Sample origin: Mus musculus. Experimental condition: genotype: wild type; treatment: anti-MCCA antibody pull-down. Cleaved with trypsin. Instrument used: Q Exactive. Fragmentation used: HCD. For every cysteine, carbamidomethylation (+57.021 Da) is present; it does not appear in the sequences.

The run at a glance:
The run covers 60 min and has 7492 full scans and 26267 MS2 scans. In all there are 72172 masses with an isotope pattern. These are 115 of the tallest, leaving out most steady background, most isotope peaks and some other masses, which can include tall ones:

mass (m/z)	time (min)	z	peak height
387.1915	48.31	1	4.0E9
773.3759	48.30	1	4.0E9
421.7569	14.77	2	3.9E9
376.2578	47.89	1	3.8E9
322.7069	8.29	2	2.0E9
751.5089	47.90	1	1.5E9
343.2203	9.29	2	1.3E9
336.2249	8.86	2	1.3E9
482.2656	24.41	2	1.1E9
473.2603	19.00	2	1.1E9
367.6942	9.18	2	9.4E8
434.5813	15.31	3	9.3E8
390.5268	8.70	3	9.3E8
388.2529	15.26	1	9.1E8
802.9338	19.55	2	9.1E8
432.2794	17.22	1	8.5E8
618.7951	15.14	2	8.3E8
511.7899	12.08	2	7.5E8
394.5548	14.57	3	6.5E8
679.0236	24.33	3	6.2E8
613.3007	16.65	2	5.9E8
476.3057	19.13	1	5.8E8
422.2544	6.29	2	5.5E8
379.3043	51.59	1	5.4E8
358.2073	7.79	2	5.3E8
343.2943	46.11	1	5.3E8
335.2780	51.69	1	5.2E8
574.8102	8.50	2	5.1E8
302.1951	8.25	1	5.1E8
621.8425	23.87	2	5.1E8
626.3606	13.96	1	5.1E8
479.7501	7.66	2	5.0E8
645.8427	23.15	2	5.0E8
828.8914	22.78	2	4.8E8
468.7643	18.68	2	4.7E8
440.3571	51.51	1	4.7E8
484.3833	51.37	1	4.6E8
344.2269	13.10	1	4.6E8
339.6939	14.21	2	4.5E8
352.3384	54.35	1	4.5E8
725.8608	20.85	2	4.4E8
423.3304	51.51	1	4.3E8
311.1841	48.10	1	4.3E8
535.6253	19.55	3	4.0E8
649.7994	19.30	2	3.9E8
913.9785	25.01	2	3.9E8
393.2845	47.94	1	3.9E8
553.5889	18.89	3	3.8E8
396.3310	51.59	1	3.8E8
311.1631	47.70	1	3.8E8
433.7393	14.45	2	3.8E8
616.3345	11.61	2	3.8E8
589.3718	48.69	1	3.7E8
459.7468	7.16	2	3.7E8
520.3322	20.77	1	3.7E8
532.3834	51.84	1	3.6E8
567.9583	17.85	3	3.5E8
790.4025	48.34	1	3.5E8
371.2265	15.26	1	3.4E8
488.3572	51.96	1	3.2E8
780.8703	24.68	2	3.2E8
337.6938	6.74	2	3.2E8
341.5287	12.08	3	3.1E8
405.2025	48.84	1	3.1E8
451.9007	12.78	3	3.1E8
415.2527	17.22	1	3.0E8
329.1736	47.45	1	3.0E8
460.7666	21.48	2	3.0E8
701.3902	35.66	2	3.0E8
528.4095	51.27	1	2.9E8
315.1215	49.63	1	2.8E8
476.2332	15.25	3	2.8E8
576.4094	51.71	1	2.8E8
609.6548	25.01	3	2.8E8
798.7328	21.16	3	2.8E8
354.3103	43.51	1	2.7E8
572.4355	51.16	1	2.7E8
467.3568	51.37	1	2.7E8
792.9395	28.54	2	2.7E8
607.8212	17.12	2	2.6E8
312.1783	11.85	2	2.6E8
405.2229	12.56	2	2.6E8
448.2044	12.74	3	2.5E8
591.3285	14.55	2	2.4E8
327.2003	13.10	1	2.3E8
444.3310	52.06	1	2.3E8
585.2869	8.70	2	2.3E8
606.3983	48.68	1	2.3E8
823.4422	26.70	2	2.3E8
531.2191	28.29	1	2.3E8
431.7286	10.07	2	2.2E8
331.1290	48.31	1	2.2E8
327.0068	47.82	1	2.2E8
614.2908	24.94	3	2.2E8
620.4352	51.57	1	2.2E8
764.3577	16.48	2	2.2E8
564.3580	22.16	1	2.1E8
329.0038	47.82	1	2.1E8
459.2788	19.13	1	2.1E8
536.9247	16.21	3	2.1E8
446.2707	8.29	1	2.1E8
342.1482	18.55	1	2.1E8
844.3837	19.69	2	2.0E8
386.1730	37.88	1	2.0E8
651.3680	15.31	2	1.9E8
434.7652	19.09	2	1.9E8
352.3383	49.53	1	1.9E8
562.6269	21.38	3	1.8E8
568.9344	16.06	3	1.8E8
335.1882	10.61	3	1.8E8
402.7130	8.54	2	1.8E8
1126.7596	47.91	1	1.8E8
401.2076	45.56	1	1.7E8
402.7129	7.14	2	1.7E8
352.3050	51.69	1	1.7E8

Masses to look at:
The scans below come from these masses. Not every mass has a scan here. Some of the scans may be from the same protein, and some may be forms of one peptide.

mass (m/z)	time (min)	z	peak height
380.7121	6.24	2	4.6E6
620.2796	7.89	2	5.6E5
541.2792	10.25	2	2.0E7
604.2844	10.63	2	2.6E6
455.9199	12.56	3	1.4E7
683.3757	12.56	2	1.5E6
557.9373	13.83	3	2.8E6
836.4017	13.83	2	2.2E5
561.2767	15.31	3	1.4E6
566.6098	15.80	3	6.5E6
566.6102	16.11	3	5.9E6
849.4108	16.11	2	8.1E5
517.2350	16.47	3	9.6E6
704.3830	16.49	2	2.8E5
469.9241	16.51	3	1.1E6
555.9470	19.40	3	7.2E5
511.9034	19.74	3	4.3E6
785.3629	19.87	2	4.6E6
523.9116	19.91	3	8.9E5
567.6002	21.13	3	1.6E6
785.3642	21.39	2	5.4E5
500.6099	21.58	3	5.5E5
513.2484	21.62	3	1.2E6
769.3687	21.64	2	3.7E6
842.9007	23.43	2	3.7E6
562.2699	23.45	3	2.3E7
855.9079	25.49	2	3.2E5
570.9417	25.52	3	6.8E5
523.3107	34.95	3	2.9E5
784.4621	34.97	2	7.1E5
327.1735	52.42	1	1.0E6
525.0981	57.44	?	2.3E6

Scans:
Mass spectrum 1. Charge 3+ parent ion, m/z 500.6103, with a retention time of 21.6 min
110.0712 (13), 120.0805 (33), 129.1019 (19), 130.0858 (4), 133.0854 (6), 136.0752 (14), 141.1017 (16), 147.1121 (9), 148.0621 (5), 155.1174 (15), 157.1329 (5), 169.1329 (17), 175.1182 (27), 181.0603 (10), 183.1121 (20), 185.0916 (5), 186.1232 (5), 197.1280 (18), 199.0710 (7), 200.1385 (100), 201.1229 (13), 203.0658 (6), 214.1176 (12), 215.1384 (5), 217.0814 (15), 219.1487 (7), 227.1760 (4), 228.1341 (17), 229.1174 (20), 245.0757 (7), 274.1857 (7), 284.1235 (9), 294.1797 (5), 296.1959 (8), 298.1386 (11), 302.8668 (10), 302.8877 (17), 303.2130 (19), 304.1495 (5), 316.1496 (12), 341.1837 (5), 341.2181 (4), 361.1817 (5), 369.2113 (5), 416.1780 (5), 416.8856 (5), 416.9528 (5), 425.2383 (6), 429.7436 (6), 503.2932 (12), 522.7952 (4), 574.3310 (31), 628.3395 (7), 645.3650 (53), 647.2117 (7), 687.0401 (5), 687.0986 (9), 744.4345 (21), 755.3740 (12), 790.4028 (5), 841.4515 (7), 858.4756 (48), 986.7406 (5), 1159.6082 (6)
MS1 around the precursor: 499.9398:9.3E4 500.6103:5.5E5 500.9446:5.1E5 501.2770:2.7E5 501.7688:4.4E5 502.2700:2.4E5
Peptide call: NILDSVNVAAAEKR (99%)
Source protein: Mitofusin-1 (Mfn1, Q811U4)
Peak annotations: 200.1385 [a2], 645.3650 [y6], 858.4756 [y8], 574.3310 [y5], 175.1182 [y1], 744.4345 [y7], 229.1174 [int(LD)], 303.2130 [y2], 228.1341 [b2], 201.1229 [int(LD-28)], 503.2932 [y4], 316.1496 [int(LDS)], 214.1176 [int(VN)], 298.1386 [int(LDS-18)], 841.4515 [y8-17], 628.3395 [y6-17], 429.7436 [y8^2+], 1159.6082 [y11], 203.0658 [int(DS)], 186.1232 [int(VN-28)], 416.1780 [int(DSVN)], 227.1760 [int(IL)], 341.2181 [b3], 522.7952 [y10^2+]

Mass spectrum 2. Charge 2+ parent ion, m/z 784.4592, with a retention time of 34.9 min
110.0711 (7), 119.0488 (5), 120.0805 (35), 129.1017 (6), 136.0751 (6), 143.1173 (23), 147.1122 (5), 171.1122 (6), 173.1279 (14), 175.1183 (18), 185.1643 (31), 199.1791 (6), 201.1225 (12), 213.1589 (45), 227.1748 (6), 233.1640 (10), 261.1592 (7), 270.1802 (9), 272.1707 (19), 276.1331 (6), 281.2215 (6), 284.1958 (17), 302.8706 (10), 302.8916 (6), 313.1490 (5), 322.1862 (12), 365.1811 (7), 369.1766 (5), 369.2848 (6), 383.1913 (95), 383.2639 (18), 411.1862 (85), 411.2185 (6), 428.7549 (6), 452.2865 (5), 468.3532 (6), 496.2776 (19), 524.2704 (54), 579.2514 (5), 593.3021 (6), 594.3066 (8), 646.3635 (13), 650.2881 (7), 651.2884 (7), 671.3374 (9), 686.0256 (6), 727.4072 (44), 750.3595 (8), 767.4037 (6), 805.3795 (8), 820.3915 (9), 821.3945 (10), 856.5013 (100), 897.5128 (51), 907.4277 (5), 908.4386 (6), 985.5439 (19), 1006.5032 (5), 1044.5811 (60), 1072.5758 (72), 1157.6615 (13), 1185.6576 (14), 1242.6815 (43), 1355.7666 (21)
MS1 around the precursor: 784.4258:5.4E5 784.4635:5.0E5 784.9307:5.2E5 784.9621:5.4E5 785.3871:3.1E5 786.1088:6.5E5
Peptide call: VLLGLSEPIFQVPR (99%)
Source protein: Mitofusin-1 (Mfn1, Q811U4)
Peak annotations: 856.5013 [y7], 1072.5758 [y9], 213.1589 [b2], 1242.6815 [y11], 120.0805 [imm. F], 185.1643 [a2], 1355.7666 [y12], 985.5439 [y8], 272.1707 [y2], 175.1183 [y1], 383.2639 [b4], 284.1958 [int(LLG)], 1185.6576 [y10], 646.3635 [y5], 428.7549 [y7^2+]

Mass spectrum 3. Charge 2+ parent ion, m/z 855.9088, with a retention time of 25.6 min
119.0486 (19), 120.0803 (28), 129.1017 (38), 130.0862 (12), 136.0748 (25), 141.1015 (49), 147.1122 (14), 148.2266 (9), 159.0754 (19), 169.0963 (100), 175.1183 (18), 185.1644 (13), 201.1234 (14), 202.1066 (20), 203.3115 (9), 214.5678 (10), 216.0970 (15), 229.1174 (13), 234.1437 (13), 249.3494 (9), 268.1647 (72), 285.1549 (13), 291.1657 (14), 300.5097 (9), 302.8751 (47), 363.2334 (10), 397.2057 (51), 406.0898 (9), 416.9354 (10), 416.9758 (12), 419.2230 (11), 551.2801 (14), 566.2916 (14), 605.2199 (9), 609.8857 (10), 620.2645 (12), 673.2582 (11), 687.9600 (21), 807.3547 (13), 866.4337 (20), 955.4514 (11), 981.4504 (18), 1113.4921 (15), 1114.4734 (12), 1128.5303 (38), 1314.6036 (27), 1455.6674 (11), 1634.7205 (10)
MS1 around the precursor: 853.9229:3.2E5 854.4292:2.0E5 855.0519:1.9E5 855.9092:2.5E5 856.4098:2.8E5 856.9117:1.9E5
Peptide call: (+26)-AAVEWFDGKDFQGSK (90%)
Source protein: RNA-binding protein EWS (Ewsr1, Q61545)
Peak annotations: 169.0963 [b2], 268.1647 [b3], 397.2057 [b4], 141.1015 [a2], 1128.5303 [y10], 129.1017 [y1-18], 120.0803 [imm. F], 1314.6036 [y11], 866.4337 [y8], 981.4504 [y9], 147.1122 [y1], 291.1657 [y3], 566.2916 [y5], 201.1234 [int(VE-28)], 234.1437 [y2], 229.1174 [int(VE)], 130.0862 [y1-17], 419.2230 [y4]

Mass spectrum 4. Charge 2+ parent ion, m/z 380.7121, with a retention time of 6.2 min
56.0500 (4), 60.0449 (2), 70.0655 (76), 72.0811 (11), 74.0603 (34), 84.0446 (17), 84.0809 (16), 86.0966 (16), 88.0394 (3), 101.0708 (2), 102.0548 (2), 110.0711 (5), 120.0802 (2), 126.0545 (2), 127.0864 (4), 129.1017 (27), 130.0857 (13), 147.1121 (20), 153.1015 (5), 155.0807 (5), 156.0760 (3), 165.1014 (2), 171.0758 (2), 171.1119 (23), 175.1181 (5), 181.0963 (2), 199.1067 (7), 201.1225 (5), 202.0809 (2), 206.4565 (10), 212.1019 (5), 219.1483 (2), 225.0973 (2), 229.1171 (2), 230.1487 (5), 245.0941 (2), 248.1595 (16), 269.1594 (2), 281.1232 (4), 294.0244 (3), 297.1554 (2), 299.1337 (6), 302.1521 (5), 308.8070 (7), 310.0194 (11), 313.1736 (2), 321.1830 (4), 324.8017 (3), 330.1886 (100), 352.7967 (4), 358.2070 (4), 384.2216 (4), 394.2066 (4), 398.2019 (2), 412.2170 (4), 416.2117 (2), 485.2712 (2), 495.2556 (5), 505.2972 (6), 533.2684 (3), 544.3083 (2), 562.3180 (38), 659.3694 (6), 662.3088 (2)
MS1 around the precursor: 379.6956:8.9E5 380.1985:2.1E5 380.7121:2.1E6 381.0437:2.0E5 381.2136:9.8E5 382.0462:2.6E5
Peptide call: TPGGSITK (99%)
Source protein: Methylcrotonoyl-CoA carboxylase subunit alpha, mitochondrial (Mccc1, Q99MR8)
Peak annotations: 330.1886 [y7^2+], 70.0655 [imm. P], 562.3180 [y6], 74.0603 [a1], 129.1017 [y1-18], 171.1119 [a2], 147.1121 [y1], 84.0809 [imm. K-17], 86.0966 [imm. L/I], 248.1595 [y2], 130.0857 [y1-17], 199.1067 [b2], 659.3694 [y7], 299.1337 [int(PGGS)], 505.2972 [y5], 212.1019 [int(PGG)], 155.0807 [int(PG)], 230.1487 [y2-18], 495.2556 [b6-18], 201.1225 [int(SI)], 127.0864 [int(PG-28)], 412.2170 [int(PGGSI)], 321.1830 [y7-18^2+], 181.0963 [b2-18], 544.3083 [y6-18], 60.0449 [imm. S], 202.0809 [int(GGS)]

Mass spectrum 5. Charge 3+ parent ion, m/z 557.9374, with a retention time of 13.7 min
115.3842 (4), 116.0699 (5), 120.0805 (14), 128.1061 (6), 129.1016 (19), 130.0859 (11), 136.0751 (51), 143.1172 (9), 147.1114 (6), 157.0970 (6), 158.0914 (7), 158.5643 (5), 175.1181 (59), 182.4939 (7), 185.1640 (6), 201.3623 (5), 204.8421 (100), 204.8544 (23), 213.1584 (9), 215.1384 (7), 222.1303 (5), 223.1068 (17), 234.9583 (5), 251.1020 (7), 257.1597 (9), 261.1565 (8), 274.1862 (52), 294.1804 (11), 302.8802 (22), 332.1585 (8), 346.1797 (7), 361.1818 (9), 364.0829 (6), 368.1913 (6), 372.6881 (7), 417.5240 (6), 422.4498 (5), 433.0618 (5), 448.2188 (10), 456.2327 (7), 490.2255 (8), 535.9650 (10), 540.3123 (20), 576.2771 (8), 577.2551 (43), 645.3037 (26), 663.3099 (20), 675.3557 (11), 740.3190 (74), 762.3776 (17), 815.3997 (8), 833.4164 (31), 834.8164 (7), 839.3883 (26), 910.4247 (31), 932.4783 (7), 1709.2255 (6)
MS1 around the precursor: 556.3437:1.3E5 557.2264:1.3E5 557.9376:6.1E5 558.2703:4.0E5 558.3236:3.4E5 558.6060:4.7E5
Peptide call: KM(diox)GVQSVAVYSEADR (85%)
Source protein: Methylcrotonoyl-CoA carboxylase subunit alpha, mitochondrial (Mccc1, Q99MR8)
Peak annotations: 740.3190 [y6], 175.1181 [y1], 136.0751 [imm. Y], 577.2551 [y5], 833.4164 [b8], 910.4247 [y8], 645.3037 [b6-18], 839.3883 [y7], 663.3099 [b6], 129.1016 [int(GV-28)], 223.1068 [int(YS-28)], 762.3776 [b7], 448.2188 [b4], 361.1818 [y3], 332.1585 [b6^2+], 490.2255 [y4], 576.2771 [b5], 815.3997 [b8-18], 158.0914 [y1-17], 932.4783 [b9], 372.6881 [b7-18^2+], 251.1020 [int(YS)], 157.0970 [int(GV)]

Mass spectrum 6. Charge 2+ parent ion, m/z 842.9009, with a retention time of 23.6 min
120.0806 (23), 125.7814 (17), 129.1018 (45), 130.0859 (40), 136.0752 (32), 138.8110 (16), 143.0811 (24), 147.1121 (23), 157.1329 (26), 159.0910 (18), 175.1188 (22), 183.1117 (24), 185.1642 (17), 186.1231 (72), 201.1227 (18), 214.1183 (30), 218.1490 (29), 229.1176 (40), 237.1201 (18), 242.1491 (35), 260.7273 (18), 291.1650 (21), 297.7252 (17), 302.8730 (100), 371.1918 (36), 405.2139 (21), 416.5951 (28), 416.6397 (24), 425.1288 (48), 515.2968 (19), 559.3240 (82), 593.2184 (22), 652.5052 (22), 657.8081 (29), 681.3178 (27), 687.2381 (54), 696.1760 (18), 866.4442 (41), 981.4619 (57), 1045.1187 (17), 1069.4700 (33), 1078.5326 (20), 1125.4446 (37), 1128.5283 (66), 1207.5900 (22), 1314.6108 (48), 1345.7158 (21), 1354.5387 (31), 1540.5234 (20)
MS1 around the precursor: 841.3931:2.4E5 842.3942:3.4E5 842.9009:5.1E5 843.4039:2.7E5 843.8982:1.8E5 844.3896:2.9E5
Compared with scan 3, the neutral mass is about 26.02 Da lighter. The peaks in common include that scan's y1, y3, y9, y10 and y11. Moved by the same mass: that scan's b2 to 143.0811, b3 to 242.1491, b4 to 371.1918.
Peptide call: AAVEWFDGKDFQGSK (99%)
Source protein: RNA-binding protein EWS (Ewsr1, Q61545)
Peak annotations: 1128.5283 [y10], 981.4619 [y9], 1314.6108 [y11], 129.1018 [y1-18], 130.0859 [y1-17], 371.1918 [b4], 242.1491 [b3], 657.8081 [y11^2+], 681.3178 [y6], 143.0811 [b2], 120.0806 [imm. F], 147.1121 [y1], 291.1650 [y3], 405.2139 [y7^2+], 159.0910 [imm. W]

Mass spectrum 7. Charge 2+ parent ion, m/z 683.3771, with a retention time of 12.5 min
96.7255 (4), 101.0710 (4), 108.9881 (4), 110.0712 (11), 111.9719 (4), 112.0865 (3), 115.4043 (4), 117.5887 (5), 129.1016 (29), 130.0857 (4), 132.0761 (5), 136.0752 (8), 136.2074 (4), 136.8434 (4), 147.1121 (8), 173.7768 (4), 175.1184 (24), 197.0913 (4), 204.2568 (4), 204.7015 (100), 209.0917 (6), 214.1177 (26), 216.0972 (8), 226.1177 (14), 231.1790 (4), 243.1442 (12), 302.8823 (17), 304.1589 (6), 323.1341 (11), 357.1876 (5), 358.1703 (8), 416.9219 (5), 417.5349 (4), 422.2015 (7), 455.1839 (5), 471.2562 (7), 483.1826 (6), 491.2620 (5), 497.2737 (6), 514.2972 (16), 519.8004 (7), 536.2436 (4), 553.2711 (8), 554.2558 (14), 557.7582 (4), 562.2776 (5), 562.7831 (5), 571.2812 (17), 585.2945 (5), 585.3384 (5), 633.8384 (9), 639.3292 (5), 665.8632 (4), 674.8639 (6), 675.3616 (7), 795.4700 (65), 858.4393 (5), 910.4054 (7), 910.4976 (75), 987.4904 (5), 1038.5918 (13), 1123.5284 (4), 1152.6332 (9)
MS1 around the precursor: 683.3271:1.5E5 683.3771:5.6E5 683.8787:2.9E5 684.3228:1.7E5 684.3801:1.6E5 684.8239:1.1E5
Peptide call: VNNKDLPAPIER (98%)
Source protein: Immunoglobulin heavy constant gamma 2A (Ighg2a, P01865) (or a close relative)
Peak annotations: 910.4976 [y8], 795.4700 [y7], 214.1177 [b2], 175.1184 [y1], 571.2812 [b5], 514.2972 [y4], 554.2558 [b5-17], 1038.5918 [y9], 243.1442 [int(NK)], 1152.6332 [y10], 633.8384 [y11^2+], 358.1703 [int(NKD)], 553.2711 [b5-18], 519.8004 [y9^2+], 471.2562 [int(NKDL)], 675.3616 [p-17^2+ iso1], 304.1589 [y2], 674.8639 [p-17^2+], 497.2737 [y4-17], 585.3384 [y5], 357.1876 [int(NNK)], 197.0913 [b2-17], 112.0865 [imm. R-17]

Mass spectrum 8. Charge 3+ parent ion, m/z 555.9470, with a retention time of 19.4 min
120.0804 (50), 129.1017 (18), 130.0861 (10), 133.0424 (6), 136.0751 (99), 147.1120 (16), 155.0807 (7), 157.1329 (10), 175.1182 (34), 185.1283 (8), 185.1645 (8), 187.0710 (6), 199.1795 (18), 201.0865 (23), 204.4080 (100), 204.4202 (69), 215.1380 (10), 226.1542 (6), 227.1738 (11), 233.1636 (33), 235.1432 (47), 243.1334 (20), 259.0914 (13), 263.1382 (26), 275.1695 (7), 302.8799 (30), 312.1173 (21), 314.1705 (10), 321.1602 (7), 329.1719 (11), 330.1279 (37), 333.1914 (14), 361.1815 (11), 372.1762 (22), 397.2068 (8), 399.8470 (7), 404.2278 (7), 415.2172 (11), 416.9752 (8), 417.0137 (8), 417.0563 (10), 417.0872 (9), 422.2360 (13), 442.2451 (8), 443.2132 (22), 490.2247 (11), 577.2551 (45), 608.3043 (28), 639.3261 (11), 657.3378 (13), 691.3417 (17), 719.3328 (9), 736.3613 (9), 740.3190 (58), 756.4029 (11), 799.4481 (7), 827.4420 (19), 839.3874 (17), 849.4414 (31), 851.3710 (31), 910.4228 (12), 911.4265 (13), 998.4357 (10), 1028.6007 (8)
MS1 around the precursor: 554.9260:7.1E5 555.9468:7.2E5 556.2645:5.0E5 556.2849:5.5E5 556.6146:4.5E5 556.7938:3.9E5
Peptide call: unidentified

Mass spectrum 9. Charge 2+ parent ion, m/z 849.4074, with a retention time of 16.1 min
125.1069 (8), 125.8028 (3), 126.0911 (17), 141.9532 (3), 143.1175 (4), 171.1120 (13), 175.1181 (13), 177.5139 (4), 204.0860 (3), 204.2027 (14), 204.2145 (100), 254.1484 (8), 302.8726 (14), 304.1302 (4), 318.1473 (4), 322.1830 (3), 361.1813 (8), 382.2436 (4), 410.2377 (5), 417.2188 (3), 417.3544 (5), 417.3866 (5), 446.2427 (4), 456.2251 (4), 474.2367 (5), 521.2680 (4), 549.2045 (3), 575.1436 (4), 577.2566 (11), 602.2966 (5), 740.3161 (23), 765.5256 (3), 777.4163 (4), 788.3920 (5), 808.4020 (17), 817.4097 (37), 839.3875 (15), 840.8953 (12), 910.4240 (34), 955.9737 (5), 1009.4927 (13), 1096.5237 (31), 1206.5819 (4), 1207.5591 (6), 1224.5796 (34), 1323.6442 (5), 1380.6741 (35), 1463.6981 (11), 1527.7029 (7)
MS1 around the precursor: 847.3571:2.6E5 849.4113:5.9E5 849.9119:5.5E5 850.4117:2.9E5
Against scan 5, this peptide measures about 26.01 Da heavier. Recurring here: scan 5's y1, y3, y5, y6, y7 and y8. Moved by the same mass: that scan's b4 to 474.2367, b5 to 602.2966, b7 to 788.3920.
Peptide call: (ac)-KM(ox)GVQSVAVYSEADR (85%) / K(ac)M(ox)GVQSVAVYSEADR (5%)
Source protein: Methylcrotonoyl-CoA carboxylase subunit alpha, mitochondrial (Mccc1, Q99MR8)
Peak annotations, taking the likeliest candidate: 817.4097 [p-64^2+], 1380.6741 [y13], 910.4240 [y8], 1224.5796 [y11], 1096.5237 [y10], 740.3161 [y6], 839.3875 [y7], 175.1181 [y1], 1009.4927 [y9], 171.1120 [b1], 840.8953 [p-17^2+], 577.2566 [y5], 361.1813 [y3], 254.1484 [b2-64], 1527.7029 [y14], 1207.5591 [y11-17], 410.2377 [b4-64], 788.3920 [b7], 602.2966 [b5], 474.2367 [b4], 1323.6442 [y12], 318.1473 [b2], 456.2251 [b4-18], 446.2427 [a4], 304.1302 [int(M(ox)GV)], 1206.5819 [y11-18], 143.1175 [a1]

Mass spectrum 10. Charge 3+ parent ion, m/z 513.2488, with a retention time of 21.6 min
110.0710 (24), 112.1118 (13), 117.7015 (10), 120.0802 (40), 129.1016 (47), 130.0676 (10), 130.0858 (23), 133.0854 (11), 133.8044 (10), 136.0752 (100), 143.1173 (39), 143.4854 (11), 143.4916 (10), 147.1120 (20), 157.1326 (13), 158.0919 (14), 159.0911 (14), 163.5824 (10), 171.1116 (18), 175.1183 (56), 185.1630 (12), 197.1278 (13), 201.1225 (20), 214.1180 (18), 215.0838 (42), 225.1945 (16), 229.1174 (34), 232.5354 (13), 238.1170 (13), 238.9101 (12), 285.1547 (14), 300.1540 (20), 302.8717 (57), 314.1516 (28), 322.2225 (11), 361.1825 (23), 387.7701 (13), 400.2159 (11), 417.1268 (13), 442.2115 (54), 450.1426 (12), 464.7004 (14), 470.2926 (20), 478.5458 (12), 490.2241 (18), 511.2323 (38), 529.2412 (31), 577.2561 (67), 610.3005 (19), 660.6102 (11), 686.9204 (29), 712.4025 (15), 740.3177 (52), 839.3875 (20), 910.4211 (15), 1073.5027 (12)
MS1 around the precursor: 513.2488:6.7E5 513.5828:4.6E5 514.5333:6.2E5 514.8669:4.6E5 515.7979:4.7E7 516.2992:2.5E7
Relative to scan 5, the neutral mass is about 134.07 Da lighter. Shared peaks include that scan's y1, y3, y4, y5, y6, y7 and y8. Moved by the same mass: that scan's b4 to 314.1516 (b3 here), b5 to 442.2115 (b4 here), b6 to 529.2412 (b5 here).
Peptide call: (+26)-MGVQSVAVYSEADR (90%)
Source protein: Methylcrotonoyl-CoA carboxylase subunit alpha, mitochondrial (Mccc1, Q99MR8)
Peak annotations: 136.0752 [imm. Y], 577.2561 [y5], 175.1183 [y1], 442.2115 [b4], 740.3177 [y6], 215.0838 [b2], 143.1173 [int(VA-28)], 511.2323 [b5-18], 529.2412 [b5], 314.1516 [b3], 361.1825 [y3], 839.3875 [y7], 610.3005 [b6-18], 490.2241 [y4], 171.1116 [int(VA)], 910.4211 [y8], 158.0919 [y1-17], 285.1547 [int(GVQ)], 130.0676 [a1]

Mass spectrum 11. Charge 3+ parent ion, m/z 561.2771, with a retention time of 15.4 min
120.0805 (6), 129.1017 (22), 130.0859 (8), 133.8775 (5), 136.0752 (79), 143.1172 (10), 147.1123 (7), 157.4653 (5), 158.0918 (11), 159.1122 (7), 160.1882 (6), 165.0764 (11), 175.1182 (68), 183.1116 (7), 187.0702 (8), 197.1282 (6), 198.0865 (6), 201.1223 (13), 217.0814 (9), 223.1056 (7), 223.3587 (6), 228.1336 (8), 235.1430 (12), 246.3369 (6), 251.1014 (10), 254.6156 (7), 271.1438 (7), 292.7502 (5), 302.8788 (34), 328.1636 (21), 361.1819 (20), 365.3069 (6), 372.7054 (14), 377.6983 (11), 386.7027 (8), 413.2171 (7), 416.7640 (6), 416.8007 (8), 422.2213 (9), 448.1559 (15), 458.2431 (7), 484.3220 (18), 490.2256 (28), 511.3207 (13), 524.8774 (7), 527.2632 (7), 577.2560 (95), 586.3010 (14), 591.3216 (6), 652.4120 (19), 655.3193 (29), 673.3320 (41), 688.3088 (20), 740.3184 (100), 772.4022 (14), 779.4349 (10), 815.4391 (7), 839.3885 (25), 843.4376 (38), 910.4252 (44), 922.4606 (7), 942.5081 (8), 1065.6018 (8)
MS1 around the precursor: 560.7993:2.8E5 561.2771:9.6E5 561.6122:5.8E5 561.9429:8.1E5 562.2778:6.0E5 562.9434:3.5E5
Peptide call: (ac)-KMGVQSVAVYSEADR (25%)
Source protein: Methylcrotonoyl-CoA carboxylase subunit alpha, mitochondrial (Mccc1, Q99MR8), if the peptide is right
Peak annotations: 740.3184 [y6], 577.2560 [y5], 136.0752 [imm. Y], 175.1182 [y1], 910.4252 [y8], 673.3320 [b6], 843.4376 [b8], 655.3193 [b6-18], 490.2256 [y4], 839.3885 [y7], 328.1636 [b6-18^2+], 361.1819 [y3], 586.3010 [b5], 772.4022 [b7], 158.0918 [y1-17], 377.6983 [b7-18^2+], 143.1172 [a1], 251.1014 [int(YS)], 217.0814 [int(SE)], 422.2213 [b8^2+], 942.5081 [b9], 386.7027 [b7^2+], 228.1336 [int(VQ)], 187.0702 [int(AD)], 458.2431 [b4], 413.2171 [b8-18^2+], 815.4391 [a8], 223.1056 [int(YS-28)]

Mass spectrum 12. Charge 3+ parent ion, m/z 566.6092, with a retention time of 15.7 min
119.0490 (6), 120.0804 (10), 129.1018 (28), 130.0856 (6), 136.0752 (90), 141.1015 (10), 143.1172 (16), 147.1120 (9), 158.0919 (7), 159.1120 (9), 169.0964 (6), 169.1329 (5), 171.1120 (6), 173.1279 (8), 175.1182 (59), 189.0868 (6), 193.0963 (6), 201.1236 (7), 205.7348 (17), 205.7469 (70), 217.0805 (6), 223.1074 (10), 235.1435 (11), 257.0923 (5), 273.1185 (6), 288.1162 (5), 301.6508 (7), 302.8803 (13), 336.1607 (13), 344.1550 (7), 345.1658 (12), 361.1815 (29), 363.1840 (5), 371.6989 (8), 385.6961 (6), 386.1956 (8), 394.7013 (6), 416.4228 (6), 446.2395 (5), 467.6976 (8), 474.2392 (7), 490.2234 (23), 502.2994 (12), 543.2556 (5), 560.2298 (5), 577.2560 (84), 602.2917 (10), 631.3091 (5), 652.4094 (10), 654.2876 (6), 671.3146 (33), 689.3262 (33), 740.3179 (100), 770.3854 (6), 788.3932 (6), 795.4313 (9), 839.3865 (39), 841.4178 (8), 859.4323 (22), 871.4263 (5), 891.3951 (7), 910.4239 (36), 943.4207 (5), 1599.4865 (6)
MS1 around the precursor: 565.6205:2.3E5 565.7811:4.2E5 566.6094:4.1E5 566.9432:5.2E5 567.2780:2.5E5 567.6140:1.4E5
Same neutral mass as scan 9, at another charge and at about the same time. Shared peaks include scan 9's b5, b7, y1, y3, y5, y6, y7 and y8.
Peptide call: (ac)-KM(ox)GVQSVAVYSEADR (80%)
Source protein: Methylcrotonoyl-CoA carboxylase subunit alpha, mitochondrial (Mccc1, Q99MR8), if the peptide is right
Peak annotations: 740.3179 [y6], 136.0752 [imm. Y], 577.2560 [y5], 175.1182 [y1], 839.3865 [y7], 910.4239 [y8], 689.3262 [b6], 671.3146 [b6-18], 361.1815 [y3], 490.2234 [y4], 859.4323 [b8], 143.1172 [a1], 336.1607 [b6-18^2+], 345.1658 [b6^2+], 602.2917 [b5], 795.4313 [b8-64], 841.4178 [b8-18], 158.0919 [y1-17], 474.2392 [b4], 301.6508 [b5^2+], 344.1550 [y3-17], 788.3932 [b7], 171.1120 [b1], 385.6961 [b7-18^2+], 217.0805 [int(SE)], 770.3854 [b7-18], 273.1185 [y2-17], 189.0868 [int(SE-28)], 394.7013 [b7^2+], 446.2395 [a4], 560.2298 [y5-17], 288.1162 [int(SEA)]

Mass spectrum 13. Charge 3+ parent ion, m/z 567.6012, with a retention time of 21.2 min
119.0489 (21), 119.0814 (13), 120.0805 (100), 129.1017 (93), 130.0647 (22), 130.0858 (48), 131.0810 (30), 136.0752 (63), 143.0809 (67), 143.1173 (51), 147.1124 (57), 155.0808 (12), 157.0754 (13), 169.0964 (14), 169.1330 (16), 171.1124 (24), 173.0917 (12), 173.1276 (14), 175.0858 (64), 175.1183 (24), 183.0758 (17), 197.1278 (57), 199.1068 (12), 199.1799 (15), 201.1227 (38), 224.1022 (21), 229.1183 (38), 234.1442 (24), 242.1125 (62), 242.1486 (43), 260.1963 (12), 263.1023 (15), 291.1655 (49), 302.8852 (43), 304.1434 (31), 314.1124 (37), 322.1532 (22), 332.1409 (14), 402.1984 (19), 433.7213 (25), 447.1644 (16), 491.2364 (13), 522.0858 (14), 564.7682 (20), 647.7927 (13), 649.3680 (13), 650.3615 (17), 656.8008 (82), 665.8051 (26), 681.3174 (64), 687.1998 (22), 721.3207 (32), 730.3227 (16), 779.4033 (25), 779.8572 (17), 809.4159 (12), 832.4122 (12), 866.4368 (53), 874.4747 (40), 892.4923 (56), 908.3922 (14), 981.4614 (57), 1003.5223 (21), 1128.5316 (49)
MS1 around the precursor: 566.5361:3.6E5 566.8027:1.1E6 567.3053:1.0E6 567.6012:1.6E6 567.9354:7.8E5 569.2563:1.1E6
Against scan 6, the neutral mass is about 15.99 Da heavier. The peaks in common include that scan's b2, b3, y1, y3, y6, y9 and y10. Shifted by that mass, divided by the ion's charge: that scan's y11^2+ to 665.8051.
Peptide call: AAVEW(ox)FDGKDFQGSK (90%)
Source protein: RNA-binding protein EWS (Ewsr1, Q61545)
Peak annotations: 120.0805 [imm. F], 129.1017 [y1-18], 656.8008 [y11-18^2+], 143.0809 [b2], 681.3174 [y6], 147.1124 [y1], 981.4614 [y9], 866.4368 [y8], 143.1173 [int(AV-28)], 1128.5316 [y10], 291.1655 [y3], 130.0858 [y1-17], 242.1486 [b3], 201.1227 [int(VE-28)], 229.1183 [int(VE)], 721.3207 [y12-18^2+], 665.8051 [y11^2+], 433.7213 [y8^2+], 234.1442 [y2], 171.1124 [int(AV)], 564.7682 [y10^2+], 402.1984 [y4-17], 779.8572 [y13^2+], 730.3227 [y12^2+], 263.1023 [int(FD)], 491.2364 [y9^2+], 809.4159 [y7]

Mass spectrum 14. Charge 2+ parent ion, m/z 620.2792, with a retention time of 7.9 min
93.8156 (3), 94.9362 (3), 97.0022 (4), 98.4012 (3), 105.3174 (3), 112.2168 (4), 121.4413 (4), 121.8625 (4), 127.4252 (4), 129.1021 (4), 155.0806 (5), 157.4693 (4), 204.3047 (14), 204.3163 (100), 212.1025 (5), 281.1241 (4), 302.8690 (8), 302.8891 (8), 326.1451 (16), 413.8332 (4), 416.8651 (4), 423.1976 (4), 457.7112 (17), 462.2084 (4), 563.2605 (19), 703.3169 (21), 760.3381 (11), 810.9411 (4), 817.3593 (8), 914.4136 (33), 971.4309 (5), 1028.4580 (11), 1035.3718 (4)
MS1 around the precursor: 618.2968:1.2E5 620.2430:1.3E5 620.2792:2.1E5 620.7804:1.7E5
Peptide call: GGPGGPGGPGGPM(diox)GR (80%)
Source protein: RNA-binding protein EWS (Ewsr1, Q61545), if the peptide is right
Peak annotations: 914.4136 [y10], 703.3169 [y7], 563.2605 [y13^2+], 457.7112 [y10^2+], 326.1451 [b5], 760.3381 [y8], 1028.4580 [y12], 817.3593 [y9], 155.0806 [int(GP)], 971.4309 [y11], 212.1025 [b3], 462.2084 [b7-18], 423.1976 [b6]

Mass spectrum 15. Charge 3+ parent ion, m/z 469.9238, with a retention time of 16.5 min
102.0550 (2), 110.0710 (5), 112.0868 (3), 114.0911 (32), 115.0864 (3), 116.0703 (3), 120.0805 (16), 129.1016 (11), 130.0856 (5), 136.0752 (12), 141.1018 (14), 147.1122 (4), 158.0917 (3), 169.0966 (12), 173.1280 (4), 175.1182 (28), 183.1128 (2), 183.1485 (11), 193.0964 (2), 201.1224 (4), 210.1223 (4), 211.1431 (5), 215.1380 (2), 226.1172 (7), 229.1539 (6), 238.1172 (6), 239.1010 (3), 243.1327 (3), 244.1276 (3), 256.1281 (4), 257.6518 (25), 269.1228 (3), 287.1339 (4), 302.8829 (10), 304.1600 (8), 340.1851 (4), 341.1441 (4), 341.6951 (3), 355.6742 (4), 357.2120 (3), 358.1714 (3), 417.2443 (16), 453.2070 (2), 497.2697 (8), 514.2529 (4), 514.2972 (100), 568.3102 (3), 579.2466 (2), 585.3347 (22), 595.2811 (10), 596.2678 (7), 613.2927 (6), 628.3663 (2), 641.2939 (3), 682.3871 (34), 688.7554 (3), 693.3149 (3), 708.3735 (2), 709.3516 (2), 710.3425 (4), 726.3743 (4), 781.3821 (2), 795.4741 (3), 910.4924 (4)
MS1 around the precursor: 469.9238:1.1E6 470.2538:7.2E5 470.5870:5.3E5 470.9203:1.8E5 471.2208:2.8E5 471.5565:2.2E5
Against scan 7, the neutral mass is about 42.01 Da heavier. Shared peaks include that scan's y1, y2, y4, y5, y7 and y8. Moved by the same mass: scan 7's b2 to 256.1281, b5 to 613.2927.
Peptide call: (ac)-VNNKDLPAPIER (90%)
Source protein: Immunoglobulin heavy constant gamma 2A (Ighg2a, P01865) (or a close relative)
Peak annotations: 514.2972 [y4], 682.3871 [y6], 114.0911 [a1], 175.1182 [y1], 257.6518 [y4^2+], 585.3347 [y5], 417.2443 [y3], 141.1018 [int(PA-28)], 169.0966 [int(PA)], 183.1485 [int(LP-28)], 595.2811 [b5-18], 304.1600 [y2], 497.2697 [y4-17], 596.2678 [b5-17], 238.1172 [b2-18], 613.2927 [b5], 211.1431 [int(LP)], 726.3743 [b6], 910.4924 [y8], 256.1281 [b2], 340.1851 [int(PIE)], 287.1339 [y2-17], 358.1714 [int(NKD)], 341.6951 [y6^2+], 357.2120 [int(KDL)], 568.3102 [y5-17], 795.4741 [y7], 158.0917 [y1-17], 244.1276 [int(KD)], 243.1327 [int(IE)], 239.1010 [b2-17], 112.0868 [imm. R-17], 102.0550 [imm. E], 215.1380 [int(IE-28)], 709.3516 [b6-17]

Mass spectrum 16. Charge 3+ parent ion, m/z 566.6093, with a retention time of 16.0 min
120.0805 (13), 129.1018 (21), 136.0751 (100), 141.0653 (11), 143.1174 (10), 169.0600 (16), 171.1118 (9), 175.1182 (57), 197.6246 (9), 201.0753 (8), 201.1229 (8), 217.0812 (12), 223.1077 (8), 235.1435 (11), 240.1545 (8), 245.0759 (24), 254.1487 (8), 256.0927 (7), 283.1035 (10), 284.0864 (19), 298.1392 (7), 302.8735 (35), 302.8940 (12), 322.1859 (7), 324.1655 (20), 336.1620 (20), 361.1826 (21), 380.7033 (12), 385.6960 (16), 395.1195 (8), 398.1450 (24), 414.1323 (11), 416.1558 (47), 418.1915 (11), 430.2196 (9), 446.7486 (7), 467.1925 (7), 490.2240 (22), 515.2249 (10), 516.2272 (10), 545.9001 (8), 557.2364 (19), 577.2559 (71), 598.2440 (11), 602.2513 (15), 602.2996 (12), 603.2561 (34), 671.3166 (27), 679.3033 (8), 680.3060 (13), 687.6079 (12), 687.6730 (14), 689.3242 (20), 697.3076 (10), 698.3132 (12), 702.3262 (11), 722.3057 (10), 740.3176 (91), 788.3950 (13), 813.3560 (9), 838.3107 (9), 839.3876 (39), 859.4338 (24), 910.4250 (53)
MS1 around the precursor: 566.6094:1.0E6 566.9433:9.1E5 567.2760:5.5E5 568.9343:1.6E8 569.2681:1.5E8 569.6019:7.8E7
The same neutral mass as scan 9, at another charge and at about the same time. Shared peaks include that scan's b5, b7, y1, y3, y5, y6, y7 and y8.
Peptide call: (ac)-KM(ox)GVQSVAVYSEADR (65%)
Source protein: Methylcrotonoyl-CoA carboxylase subunit alpha, mitochondrial (Mccc1, Q99MR8), if the peptide is right
Peak annotations: 136.0751 [imm. Y], 740.3176 [y6], 577.2559 [y5], 175.1182 [y1], 910.4250 [y8], 839.3876 [y7], 671.3166 [b6-18], 859.4338 [b8], 490.2240 [y4], 361.1826 [y3], 689.3242 [b6], 336.1620 [b6-18^2+], 385.6960 [b7-18^2+], 788.3950 [b7], 217.0812 [int(SE)], 602.2996 [b5], 143.1174 [a1], 722.3057 [y6-18], 171.1118 [b1], 430.2196 [b8^2+], 254.1487 [b2-64]

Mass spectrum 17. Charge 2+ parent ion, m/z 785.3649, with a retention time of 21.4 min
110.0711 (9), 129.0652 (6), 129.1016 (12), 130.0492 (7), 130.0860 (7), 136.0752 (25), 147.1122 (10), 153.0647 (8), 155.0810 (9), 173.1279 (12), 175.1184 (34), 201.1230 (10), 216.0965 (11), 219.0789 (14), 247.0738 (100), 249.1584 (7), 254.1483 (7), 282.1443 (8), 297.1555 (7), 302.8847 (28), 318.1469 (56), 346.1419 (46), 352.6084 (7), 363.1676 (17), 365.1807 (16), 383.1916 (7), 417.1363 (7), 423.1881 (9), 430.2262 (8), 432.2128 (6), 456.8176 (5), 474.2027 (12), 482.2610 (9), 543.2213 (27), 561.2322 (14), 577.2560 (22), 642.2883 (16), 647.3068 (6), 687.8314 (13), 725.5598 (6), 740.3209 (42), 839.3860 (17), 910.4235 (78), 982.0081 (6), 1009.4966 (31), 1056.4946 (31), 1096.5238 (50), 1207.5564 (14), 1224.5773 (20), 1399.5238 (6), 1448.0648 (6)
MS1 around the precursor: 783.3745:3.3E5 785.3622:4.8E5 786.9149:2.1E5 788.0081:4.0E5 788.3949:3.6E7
Compared with scan 9, the neutral mass is about 128.09 Da lighter. The peaks in common include scan 9's y1, y5, y6, y7, y8, y9, y10 and y11. Moved by the same mass: scan 9's b4 to 346.1419 (b3 here), b5 to 474.2027 (b4 here).
Peptide call: (ac)-M(ox)GVQSVAVYSEADR (99%)
Source protein: Methylcrotonoyl-CoA carboxylase subunit alpha, mitochondrial (Mccc1, Q99MR8)
Peak annotations: 247.0738 [b2], 910.4235 [y8], 318.1469 [a3], 1096.5238 [y10], 346.1419 [b3], 740.3209 [y6], 175.1184 [y1], 1009.4966 [y9], 543.2213 [b5-18], 136.0752 [imm. Y], 577.2560 [y5], 1224.5773 [y11], 839.3860 [y7], 642.2883 [b6-18], 561.2322 [b5], 1207.5564 [y11-17], 219.0789 [a2], 474.2027 [b4], 216.0965 [int(QS)], 282.1443 [b3-64]

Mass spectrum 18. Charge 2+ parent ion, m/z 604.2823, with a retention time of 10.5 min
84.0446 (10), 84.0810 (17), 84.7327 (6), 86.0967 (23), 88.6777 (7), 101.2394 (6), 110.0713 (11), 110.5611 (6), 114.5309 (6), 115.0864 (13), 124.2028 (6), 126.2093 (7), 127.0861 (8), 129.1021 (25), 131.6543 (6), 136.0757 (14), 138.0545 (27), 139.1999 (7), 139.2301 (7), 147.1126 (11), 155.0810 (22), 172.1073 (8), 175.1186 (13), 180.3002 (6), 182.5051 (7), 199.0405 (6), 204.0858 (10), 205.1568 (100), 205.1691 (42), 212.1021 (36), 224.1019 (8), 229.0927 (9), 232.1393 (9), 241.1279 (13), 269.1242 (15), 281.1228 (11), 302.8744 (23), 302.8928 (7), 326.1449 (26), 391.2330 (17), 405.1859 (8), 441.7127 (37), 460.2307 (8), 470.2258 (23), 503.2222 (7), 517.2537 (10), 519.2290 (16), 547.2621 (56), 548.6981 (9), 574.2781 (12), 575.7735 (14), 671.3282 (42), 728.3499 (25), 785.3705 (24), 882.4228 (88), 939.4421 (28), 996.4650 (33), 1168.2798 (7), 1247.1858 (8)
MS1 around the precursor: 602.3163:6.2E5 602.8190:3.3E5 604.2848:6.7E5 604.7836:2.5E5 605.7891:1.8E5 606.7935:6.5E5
Peptide call: GGPGGPGGPGGPMGR (99%)
Source protein: RNA-binding protein EWS (Ewsr1, Q61545)
Peak annotations: 882.4228 [y10], 547.2621 [y13^2+], 671.3282 [y7], 441.7127 [y10^2+], 212.1021 [b3], 996.4650 [y12], 939.4421 [y11], 326.1449 [b5], 728.3499 [y8], 785.3705 [y9], 470.2258 [y11^2+], 155.0810 [int(GP)], 519.2290 [b8-18], 269.1242 [b4], 575.7735 [y14^2+], 175.1186 [y1], 241.1279 [a4], 574.2781 [y6], 517.2537 [y5], 232.1393 [y2], 460.2307 [y4], 405.1859 [b6-18], 127.0861 [int(GP-28)]

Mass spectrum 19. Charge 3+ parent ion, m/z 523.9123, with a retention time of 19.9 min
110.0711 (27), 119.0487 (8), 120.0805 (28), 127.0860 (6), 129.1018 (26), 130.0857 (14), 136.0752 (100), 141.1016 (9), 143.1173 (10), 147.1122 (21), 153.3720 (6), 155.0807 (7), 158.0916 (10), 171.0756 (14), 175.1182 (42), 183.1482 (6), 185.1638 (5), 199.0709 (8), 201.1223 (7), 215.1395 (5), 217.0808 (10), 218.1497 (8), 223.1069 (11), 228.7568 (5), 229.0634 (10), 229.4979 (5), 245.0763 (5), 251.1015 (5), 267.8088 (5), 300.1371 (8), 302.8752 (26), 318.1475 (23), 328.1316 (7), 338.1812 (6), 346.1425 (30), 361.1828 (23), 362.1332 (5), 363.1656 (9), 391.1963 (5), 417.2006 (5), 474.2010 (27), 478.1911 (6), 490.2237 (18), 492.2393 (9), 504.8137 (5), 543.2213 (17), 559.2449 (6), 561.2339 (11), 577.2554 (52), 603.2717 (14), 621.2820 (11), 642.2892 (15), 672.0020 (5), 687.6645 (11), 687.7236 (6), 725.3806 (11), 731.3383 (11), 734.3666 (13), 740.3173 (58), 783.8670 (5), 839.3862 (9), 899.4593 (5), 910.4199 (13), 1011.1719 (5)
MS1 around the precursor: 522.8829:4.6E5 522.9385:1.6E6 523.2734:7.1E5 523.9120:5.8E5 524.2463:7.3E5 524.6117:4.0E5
Same neutral mass as scan 17, at another charge, but 2 min earlier. Recurring here: scan 17's b3, b4, b5, y1, y5, y6, y7 and y8.
Peptide call: (ac)-M(ox)GVQSVAVYSEADR (99%)
Source protein: Methylcrotonoyl-CoA carboxylase subunit alpha, mitochondrial (Mccc1, Q99MR8)
Peak annotations: 136.0752 [imm. Y], 740.3173 [y6], 577.2554 [y5], 175.1182 [y1], 346.1425 [b3], 474.2010 [b4], 361.1828 [y3], 318.1475 [a3], 490.2237 [y4], 543.2213 [b5-18], 642.2892 [b6-18], 910.4199 [y8], 223.1069 [int(YS-28)], 731.3383 [b7], 561.2339 [b5], 158.0916 [y1-17], 217.0808 [int(SE)], 229.0634 [b2-18], 839.3862 [y7], 199.0709 [int(SE-18)], 328.1316 [b3-18], 559.2449 [y5-18], 251.1015 [int(YS)]

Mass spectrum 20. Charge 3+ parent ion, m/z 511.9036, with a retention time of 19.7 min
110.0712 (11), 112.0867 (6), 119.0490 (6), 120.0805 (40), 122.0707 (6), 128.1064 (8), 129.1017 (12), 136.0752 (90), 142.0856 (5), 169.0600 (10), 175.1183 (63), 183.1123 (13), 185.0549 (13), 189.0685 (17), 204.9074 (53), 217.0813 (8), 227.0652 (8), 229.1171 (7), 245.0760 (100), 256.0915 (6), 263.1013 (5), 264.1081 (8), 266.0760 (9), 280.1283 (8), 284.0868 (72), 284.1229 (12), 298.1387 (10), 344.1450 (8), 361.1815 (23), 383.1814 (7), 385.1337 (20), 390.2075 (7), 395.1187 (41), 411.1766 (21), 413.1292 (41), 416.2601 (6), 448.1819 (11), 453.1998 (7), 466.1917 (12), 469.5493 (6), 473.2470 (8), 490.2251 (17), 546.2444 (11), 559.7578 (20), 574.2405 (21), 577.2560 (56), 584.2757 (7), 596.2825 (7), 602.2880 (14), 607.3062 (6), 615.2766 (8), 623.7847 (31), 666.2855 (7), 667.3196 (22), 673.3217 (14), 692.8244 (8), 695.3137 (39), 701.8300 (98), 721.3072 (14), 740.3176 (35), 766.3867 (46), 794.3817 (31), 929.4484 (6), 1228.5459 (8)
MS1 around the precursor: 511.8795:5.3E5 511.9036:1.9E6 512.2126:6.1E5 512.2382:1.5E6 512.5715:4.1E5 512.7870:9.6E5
Peptide call: none found

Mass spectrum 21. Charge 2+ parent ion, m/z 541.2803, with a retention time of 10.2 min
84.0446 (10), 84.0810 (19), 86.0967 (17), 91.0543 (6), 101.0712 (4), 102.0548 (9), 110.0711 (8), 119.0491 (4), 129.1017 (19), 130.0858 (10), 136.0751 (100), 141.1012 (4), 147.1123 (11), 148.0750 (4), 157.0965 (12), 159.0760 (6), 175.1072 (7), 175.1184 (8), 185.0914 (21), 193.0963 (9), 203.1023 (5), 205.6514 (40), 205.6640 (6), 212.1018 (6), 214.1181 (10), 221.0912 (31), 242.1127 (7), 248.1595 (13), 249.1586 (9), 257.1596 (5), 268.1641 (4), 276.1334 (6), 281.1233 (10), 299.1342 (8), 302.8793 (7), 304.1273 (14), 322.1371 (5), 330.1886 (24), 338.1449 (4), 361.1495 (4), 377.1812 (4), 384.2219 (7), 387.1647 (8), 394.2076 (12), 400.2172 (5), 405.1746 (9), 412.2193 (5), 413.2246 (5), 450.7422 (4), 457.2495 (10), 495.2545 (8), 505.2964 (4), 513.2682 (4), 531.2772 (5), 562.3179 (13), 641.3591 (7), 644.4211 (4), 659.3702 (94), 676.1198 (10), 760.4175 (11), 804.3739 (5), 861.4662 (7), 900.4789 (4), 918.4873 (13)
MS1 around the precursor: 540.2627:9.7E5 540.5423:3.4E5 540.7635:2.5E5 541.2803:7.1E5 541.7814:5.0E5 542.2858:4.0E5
Compared with scan 4, the neutral mass is about 321.14 Da heavier. Recurring here: that scan's y1, y2, y5, y6, y7 and y7^2+.
Peptide call: YGTTPGGSITK (99%)
Source protein: Methylcrotonoyl-CoA carboxylase subunit alpha, mitochondrial (Mccc1, Q99MR8)
Peak annotations: 136.0751 [imm. Y], 659.3702 [y7], 221.0912 [b2], 330.1886 [y7^2+], 185.0914 [int(TT-18)], 84.0810 [imm. K-17], 129.1017 [y1-18], 86.0967 [imm. L/I], 304.1273 [b3-18], 248.1595 [y2], 918.4873 [y10], 562.3179 [y6], 147.1123 [y1], 760.4175 [y8], 130.0858 [y1-17], 193.0963 [a2], 405.1746 [b4-18], 299.1342 [int(PGGS)], 175.1072 [int(TT-28)], 861.4662 [y9], 641.3591 [y7-18], 159.0760 [int(GT)], 212.1018 [int(PGG)], 322.1371 [b3], 412.2193 [int(PGGSI)], 203.1023 [int(TT)], 513.2682 [int(PGGSIT)], 505.2964 [y5], 900.4789 [y10-18], 450.7422 [y10-18^2+]

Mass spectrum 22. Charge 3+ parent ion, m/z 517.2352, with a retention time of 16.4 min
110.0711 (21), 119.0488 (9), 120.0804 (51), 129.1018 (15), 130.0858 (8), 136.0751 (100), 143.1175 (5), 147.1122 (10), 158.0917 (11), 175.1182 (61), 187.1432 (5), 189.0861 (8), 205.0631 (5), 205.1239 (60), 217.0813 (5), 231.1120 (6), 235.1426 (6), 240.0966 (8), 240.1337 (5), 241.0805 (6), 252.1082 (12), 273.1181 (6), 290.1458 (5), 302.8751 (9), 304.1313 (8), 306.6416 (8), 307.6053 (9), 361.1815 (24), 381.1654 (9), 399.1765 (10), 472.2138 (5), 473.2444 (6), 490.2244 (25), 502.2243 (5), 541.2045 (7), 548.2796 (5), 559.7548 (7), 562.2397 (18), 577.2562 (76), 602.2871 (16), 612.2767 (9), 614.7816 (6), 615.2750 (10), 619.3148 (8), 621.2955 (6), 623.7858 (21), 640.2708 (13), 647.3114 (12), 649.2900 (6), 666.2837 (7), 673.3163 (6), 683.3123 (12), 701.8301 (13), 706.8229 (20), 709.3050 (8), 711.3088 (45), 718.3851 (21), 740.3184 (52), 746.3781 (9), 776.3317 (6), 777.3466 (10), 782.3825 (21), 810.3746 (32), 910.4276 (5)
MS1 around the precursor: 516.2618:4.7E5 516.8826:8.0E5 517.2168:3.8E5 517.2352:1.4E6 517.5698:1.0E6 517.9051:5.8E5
Peptide call: unknown

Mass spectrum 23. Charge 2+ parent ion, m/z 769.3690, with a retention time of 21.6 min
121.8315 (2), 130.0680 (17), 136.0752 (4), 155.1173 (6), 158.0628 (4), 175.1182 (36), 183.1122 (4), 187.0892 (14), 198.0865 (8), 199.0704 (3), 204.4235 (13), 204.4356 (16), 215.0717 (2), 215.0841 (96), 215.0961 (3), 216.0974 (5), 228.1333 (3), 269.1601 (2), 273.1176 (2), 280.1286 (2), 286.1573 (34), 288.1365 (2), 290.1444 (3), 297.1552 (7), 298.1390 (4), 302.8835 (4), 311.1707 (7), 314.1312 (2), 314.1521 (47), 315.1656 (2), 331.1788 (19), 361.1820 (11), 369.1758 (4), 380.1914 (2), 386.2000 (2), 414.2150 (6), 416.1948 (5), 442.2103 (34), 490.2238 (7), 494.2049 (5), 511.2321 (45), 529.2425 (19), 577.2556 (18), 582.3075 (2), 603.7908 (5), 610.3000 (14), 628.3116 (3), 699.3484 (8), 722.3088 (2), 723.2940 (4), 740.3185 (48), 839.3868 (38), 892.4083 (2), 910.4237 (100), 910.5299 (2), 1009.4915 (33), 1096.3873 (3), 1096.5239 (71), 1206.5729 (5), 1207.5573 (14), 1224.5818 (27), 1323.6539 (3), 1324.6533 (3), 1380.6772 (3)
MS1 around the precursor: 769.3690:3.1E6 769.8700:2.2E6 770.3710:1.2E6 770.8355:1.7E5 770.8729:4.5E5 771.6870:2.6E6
Same neutral mass as scan 10, in a different charge state and at about the same time. Recurring here: scan 10's b5, y1, y3, y4, y5, y6, y7 and y8.
Peptide call: (+26)-MGVQSVAVYSEADR (90%)
Source protein: Methylcrotonoyl-CoA carboxylase subunit alpha, mitochondrial (Mccc1, Q99MR8)
Peak annotations: 910.4237 [y8], 215.0841 [b2], 1096.5239 [y10], 740.3185 [y6], 314.1521 [b3], 511.2321 [b5-18], 839.3868 [y7], 175.1182 [y1], 286.1573 [a3], 442.2103 [b4], 1009.4915 [y9], 1224.5818 [y11], 529.2425 [b5], 577.2556 [y5], 130.0680 [a1], 610.3000 [b6-18], 1207.5573 [y11-17], 187.0892 [a2], 361.1820 [y3], 699.3484 [b7], 198.0865 [int(QS-18)], 297.1552 [int(VQS-18)], 490.2238 [y4], 414.2150 [a4], 1206.5729 [y11-18], 216.0974 [int(QS)], 603.7908 [y11-18^2+], 158.0628 [b1], 723.2940 [y6-17], 136.0752 [imm. Y], 228.1333 [int(VQ)], 290.1444 [y2], 1380.6772 [y13], 1324.6533 [y12 iso1], 1323.6539 [y12], 628.3116 [b6], 386.2000 [int(QSVA)], 892.4083 [y8-18], 315.1656 [int(VQS)], 273.1176 [y2-17], 722.3088 [y6-18]

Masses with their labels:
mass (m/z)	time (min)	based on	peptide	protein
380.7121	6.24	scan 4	TPGGSITK	Mccc1
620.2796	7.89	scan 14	GGPGGPGGPGGPM(diox)GR (uncertain)	Ewsr1, if the peptide is right
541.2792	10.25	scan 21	YGTTPGGSITK	Mccc1
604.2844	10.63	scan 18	GGPGGPGGPGGPMGR	Ewsr1
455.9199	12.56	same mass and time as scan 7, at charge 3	VNNKDLPAPIER	Ighg2a (or a close relative)
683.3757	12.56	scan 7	VNNKDLPAPIER	Ighg2a (or a close relative)
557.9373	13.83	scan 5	KM(diox)GVQSVAVYSEADR	Mccc1
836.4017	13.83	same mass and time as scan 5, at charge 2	KM(diox)GVQSVAVYSEADR	Mccc1
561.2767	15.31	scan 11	(ac)-KMGVQSVAVYSEADR (only a guess)	Mccc1, if the peptide is right
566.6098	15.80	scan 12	(ac)-KM(ox)GVQSVAVYSEADR (uncertain)	Mccc1, if the peptide is right
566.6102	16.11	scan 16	(ac)-KM(ox)GVQSVAVYSEADR (uncertain)	Mccc1, if the peptide is right
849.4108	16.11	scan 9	(ac)-KM(ox)GVQSVAVYSEADR (site uncertain)	Mccc1
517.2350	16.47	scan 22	no label	-
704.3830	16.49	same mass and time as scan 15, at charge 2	(ac)-VNNKDLPAPIER	Ighg2a (or a close relative)
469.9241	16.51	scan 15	(ac)-VNNKDLPAPIER	Ighg2a (or a close relative)
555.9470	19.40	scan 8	no label	-
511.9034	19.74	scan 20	no label	-
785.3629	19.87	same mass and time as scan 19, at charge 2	(ac)-M(ox)GVQSVAVYSEADR	Mccc1
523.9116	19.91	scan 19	(ac)-M(ox)GVQSVAVYSEADR	Mccc1
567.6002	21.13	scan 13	AAVEW(ox)FDGKDFQGSK	Ewsr1
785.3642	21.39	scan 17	(ac)-M(ox)GVQSVAVYSEADR	Mccc1
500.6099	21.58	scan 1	NILDSVNVAAAEKR	Mfn1
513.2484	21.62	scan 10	(+26)-MGVQSVAVYSEADR	Mccc1
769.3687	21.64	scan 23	(+26)-MGVQSVAVYSEADR	Mccc1
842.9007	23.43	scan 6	AAVEWFDGKDFQGSK	Ewsr1
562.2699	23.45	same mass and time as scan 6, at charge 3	AAVEWFDGKDFQGSK	Ewsr1
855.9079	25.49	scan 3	(+26)-AAVEWFDGKDFQGSK	Ewsr1
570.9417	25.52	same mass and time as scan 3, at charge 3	(+26)-AAVEWFDGKDFQGSK	Ewsr1
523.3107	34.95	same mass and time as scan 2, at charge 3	VLLGLSEPIFQVPR	Mfn1
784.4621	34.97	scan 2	VLLGLSEPIFQVPR	Mfn1
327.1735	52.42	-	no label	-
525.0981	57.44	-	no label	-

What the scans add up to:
- Scans 1 and 2: 2 peptides of Mitofusin-1 (Mfn1, Q811U4). These scans cover residues 353-366 and 544-557 of its 741 residues.
- Scans 3, 6, 13 and 18: 2 peptides of RNA-binding protein EWS (Ewsr1, Q61545). These scans cover residues 424-438 and 471-485 of its 655 residues. Scan 14 may belong here too.
- Scans 4, 5, 9, 10, 17, 19, 21 and 23: 4 peptides of Methylcrotonoyl-CoA carboxylase subunit alpha, mitochondrial (Mccc1, Q99MR8). These scans cover residues 37-47 and 66-80 of its 717 residues. Scans 11, 12 and 16 may belong here too.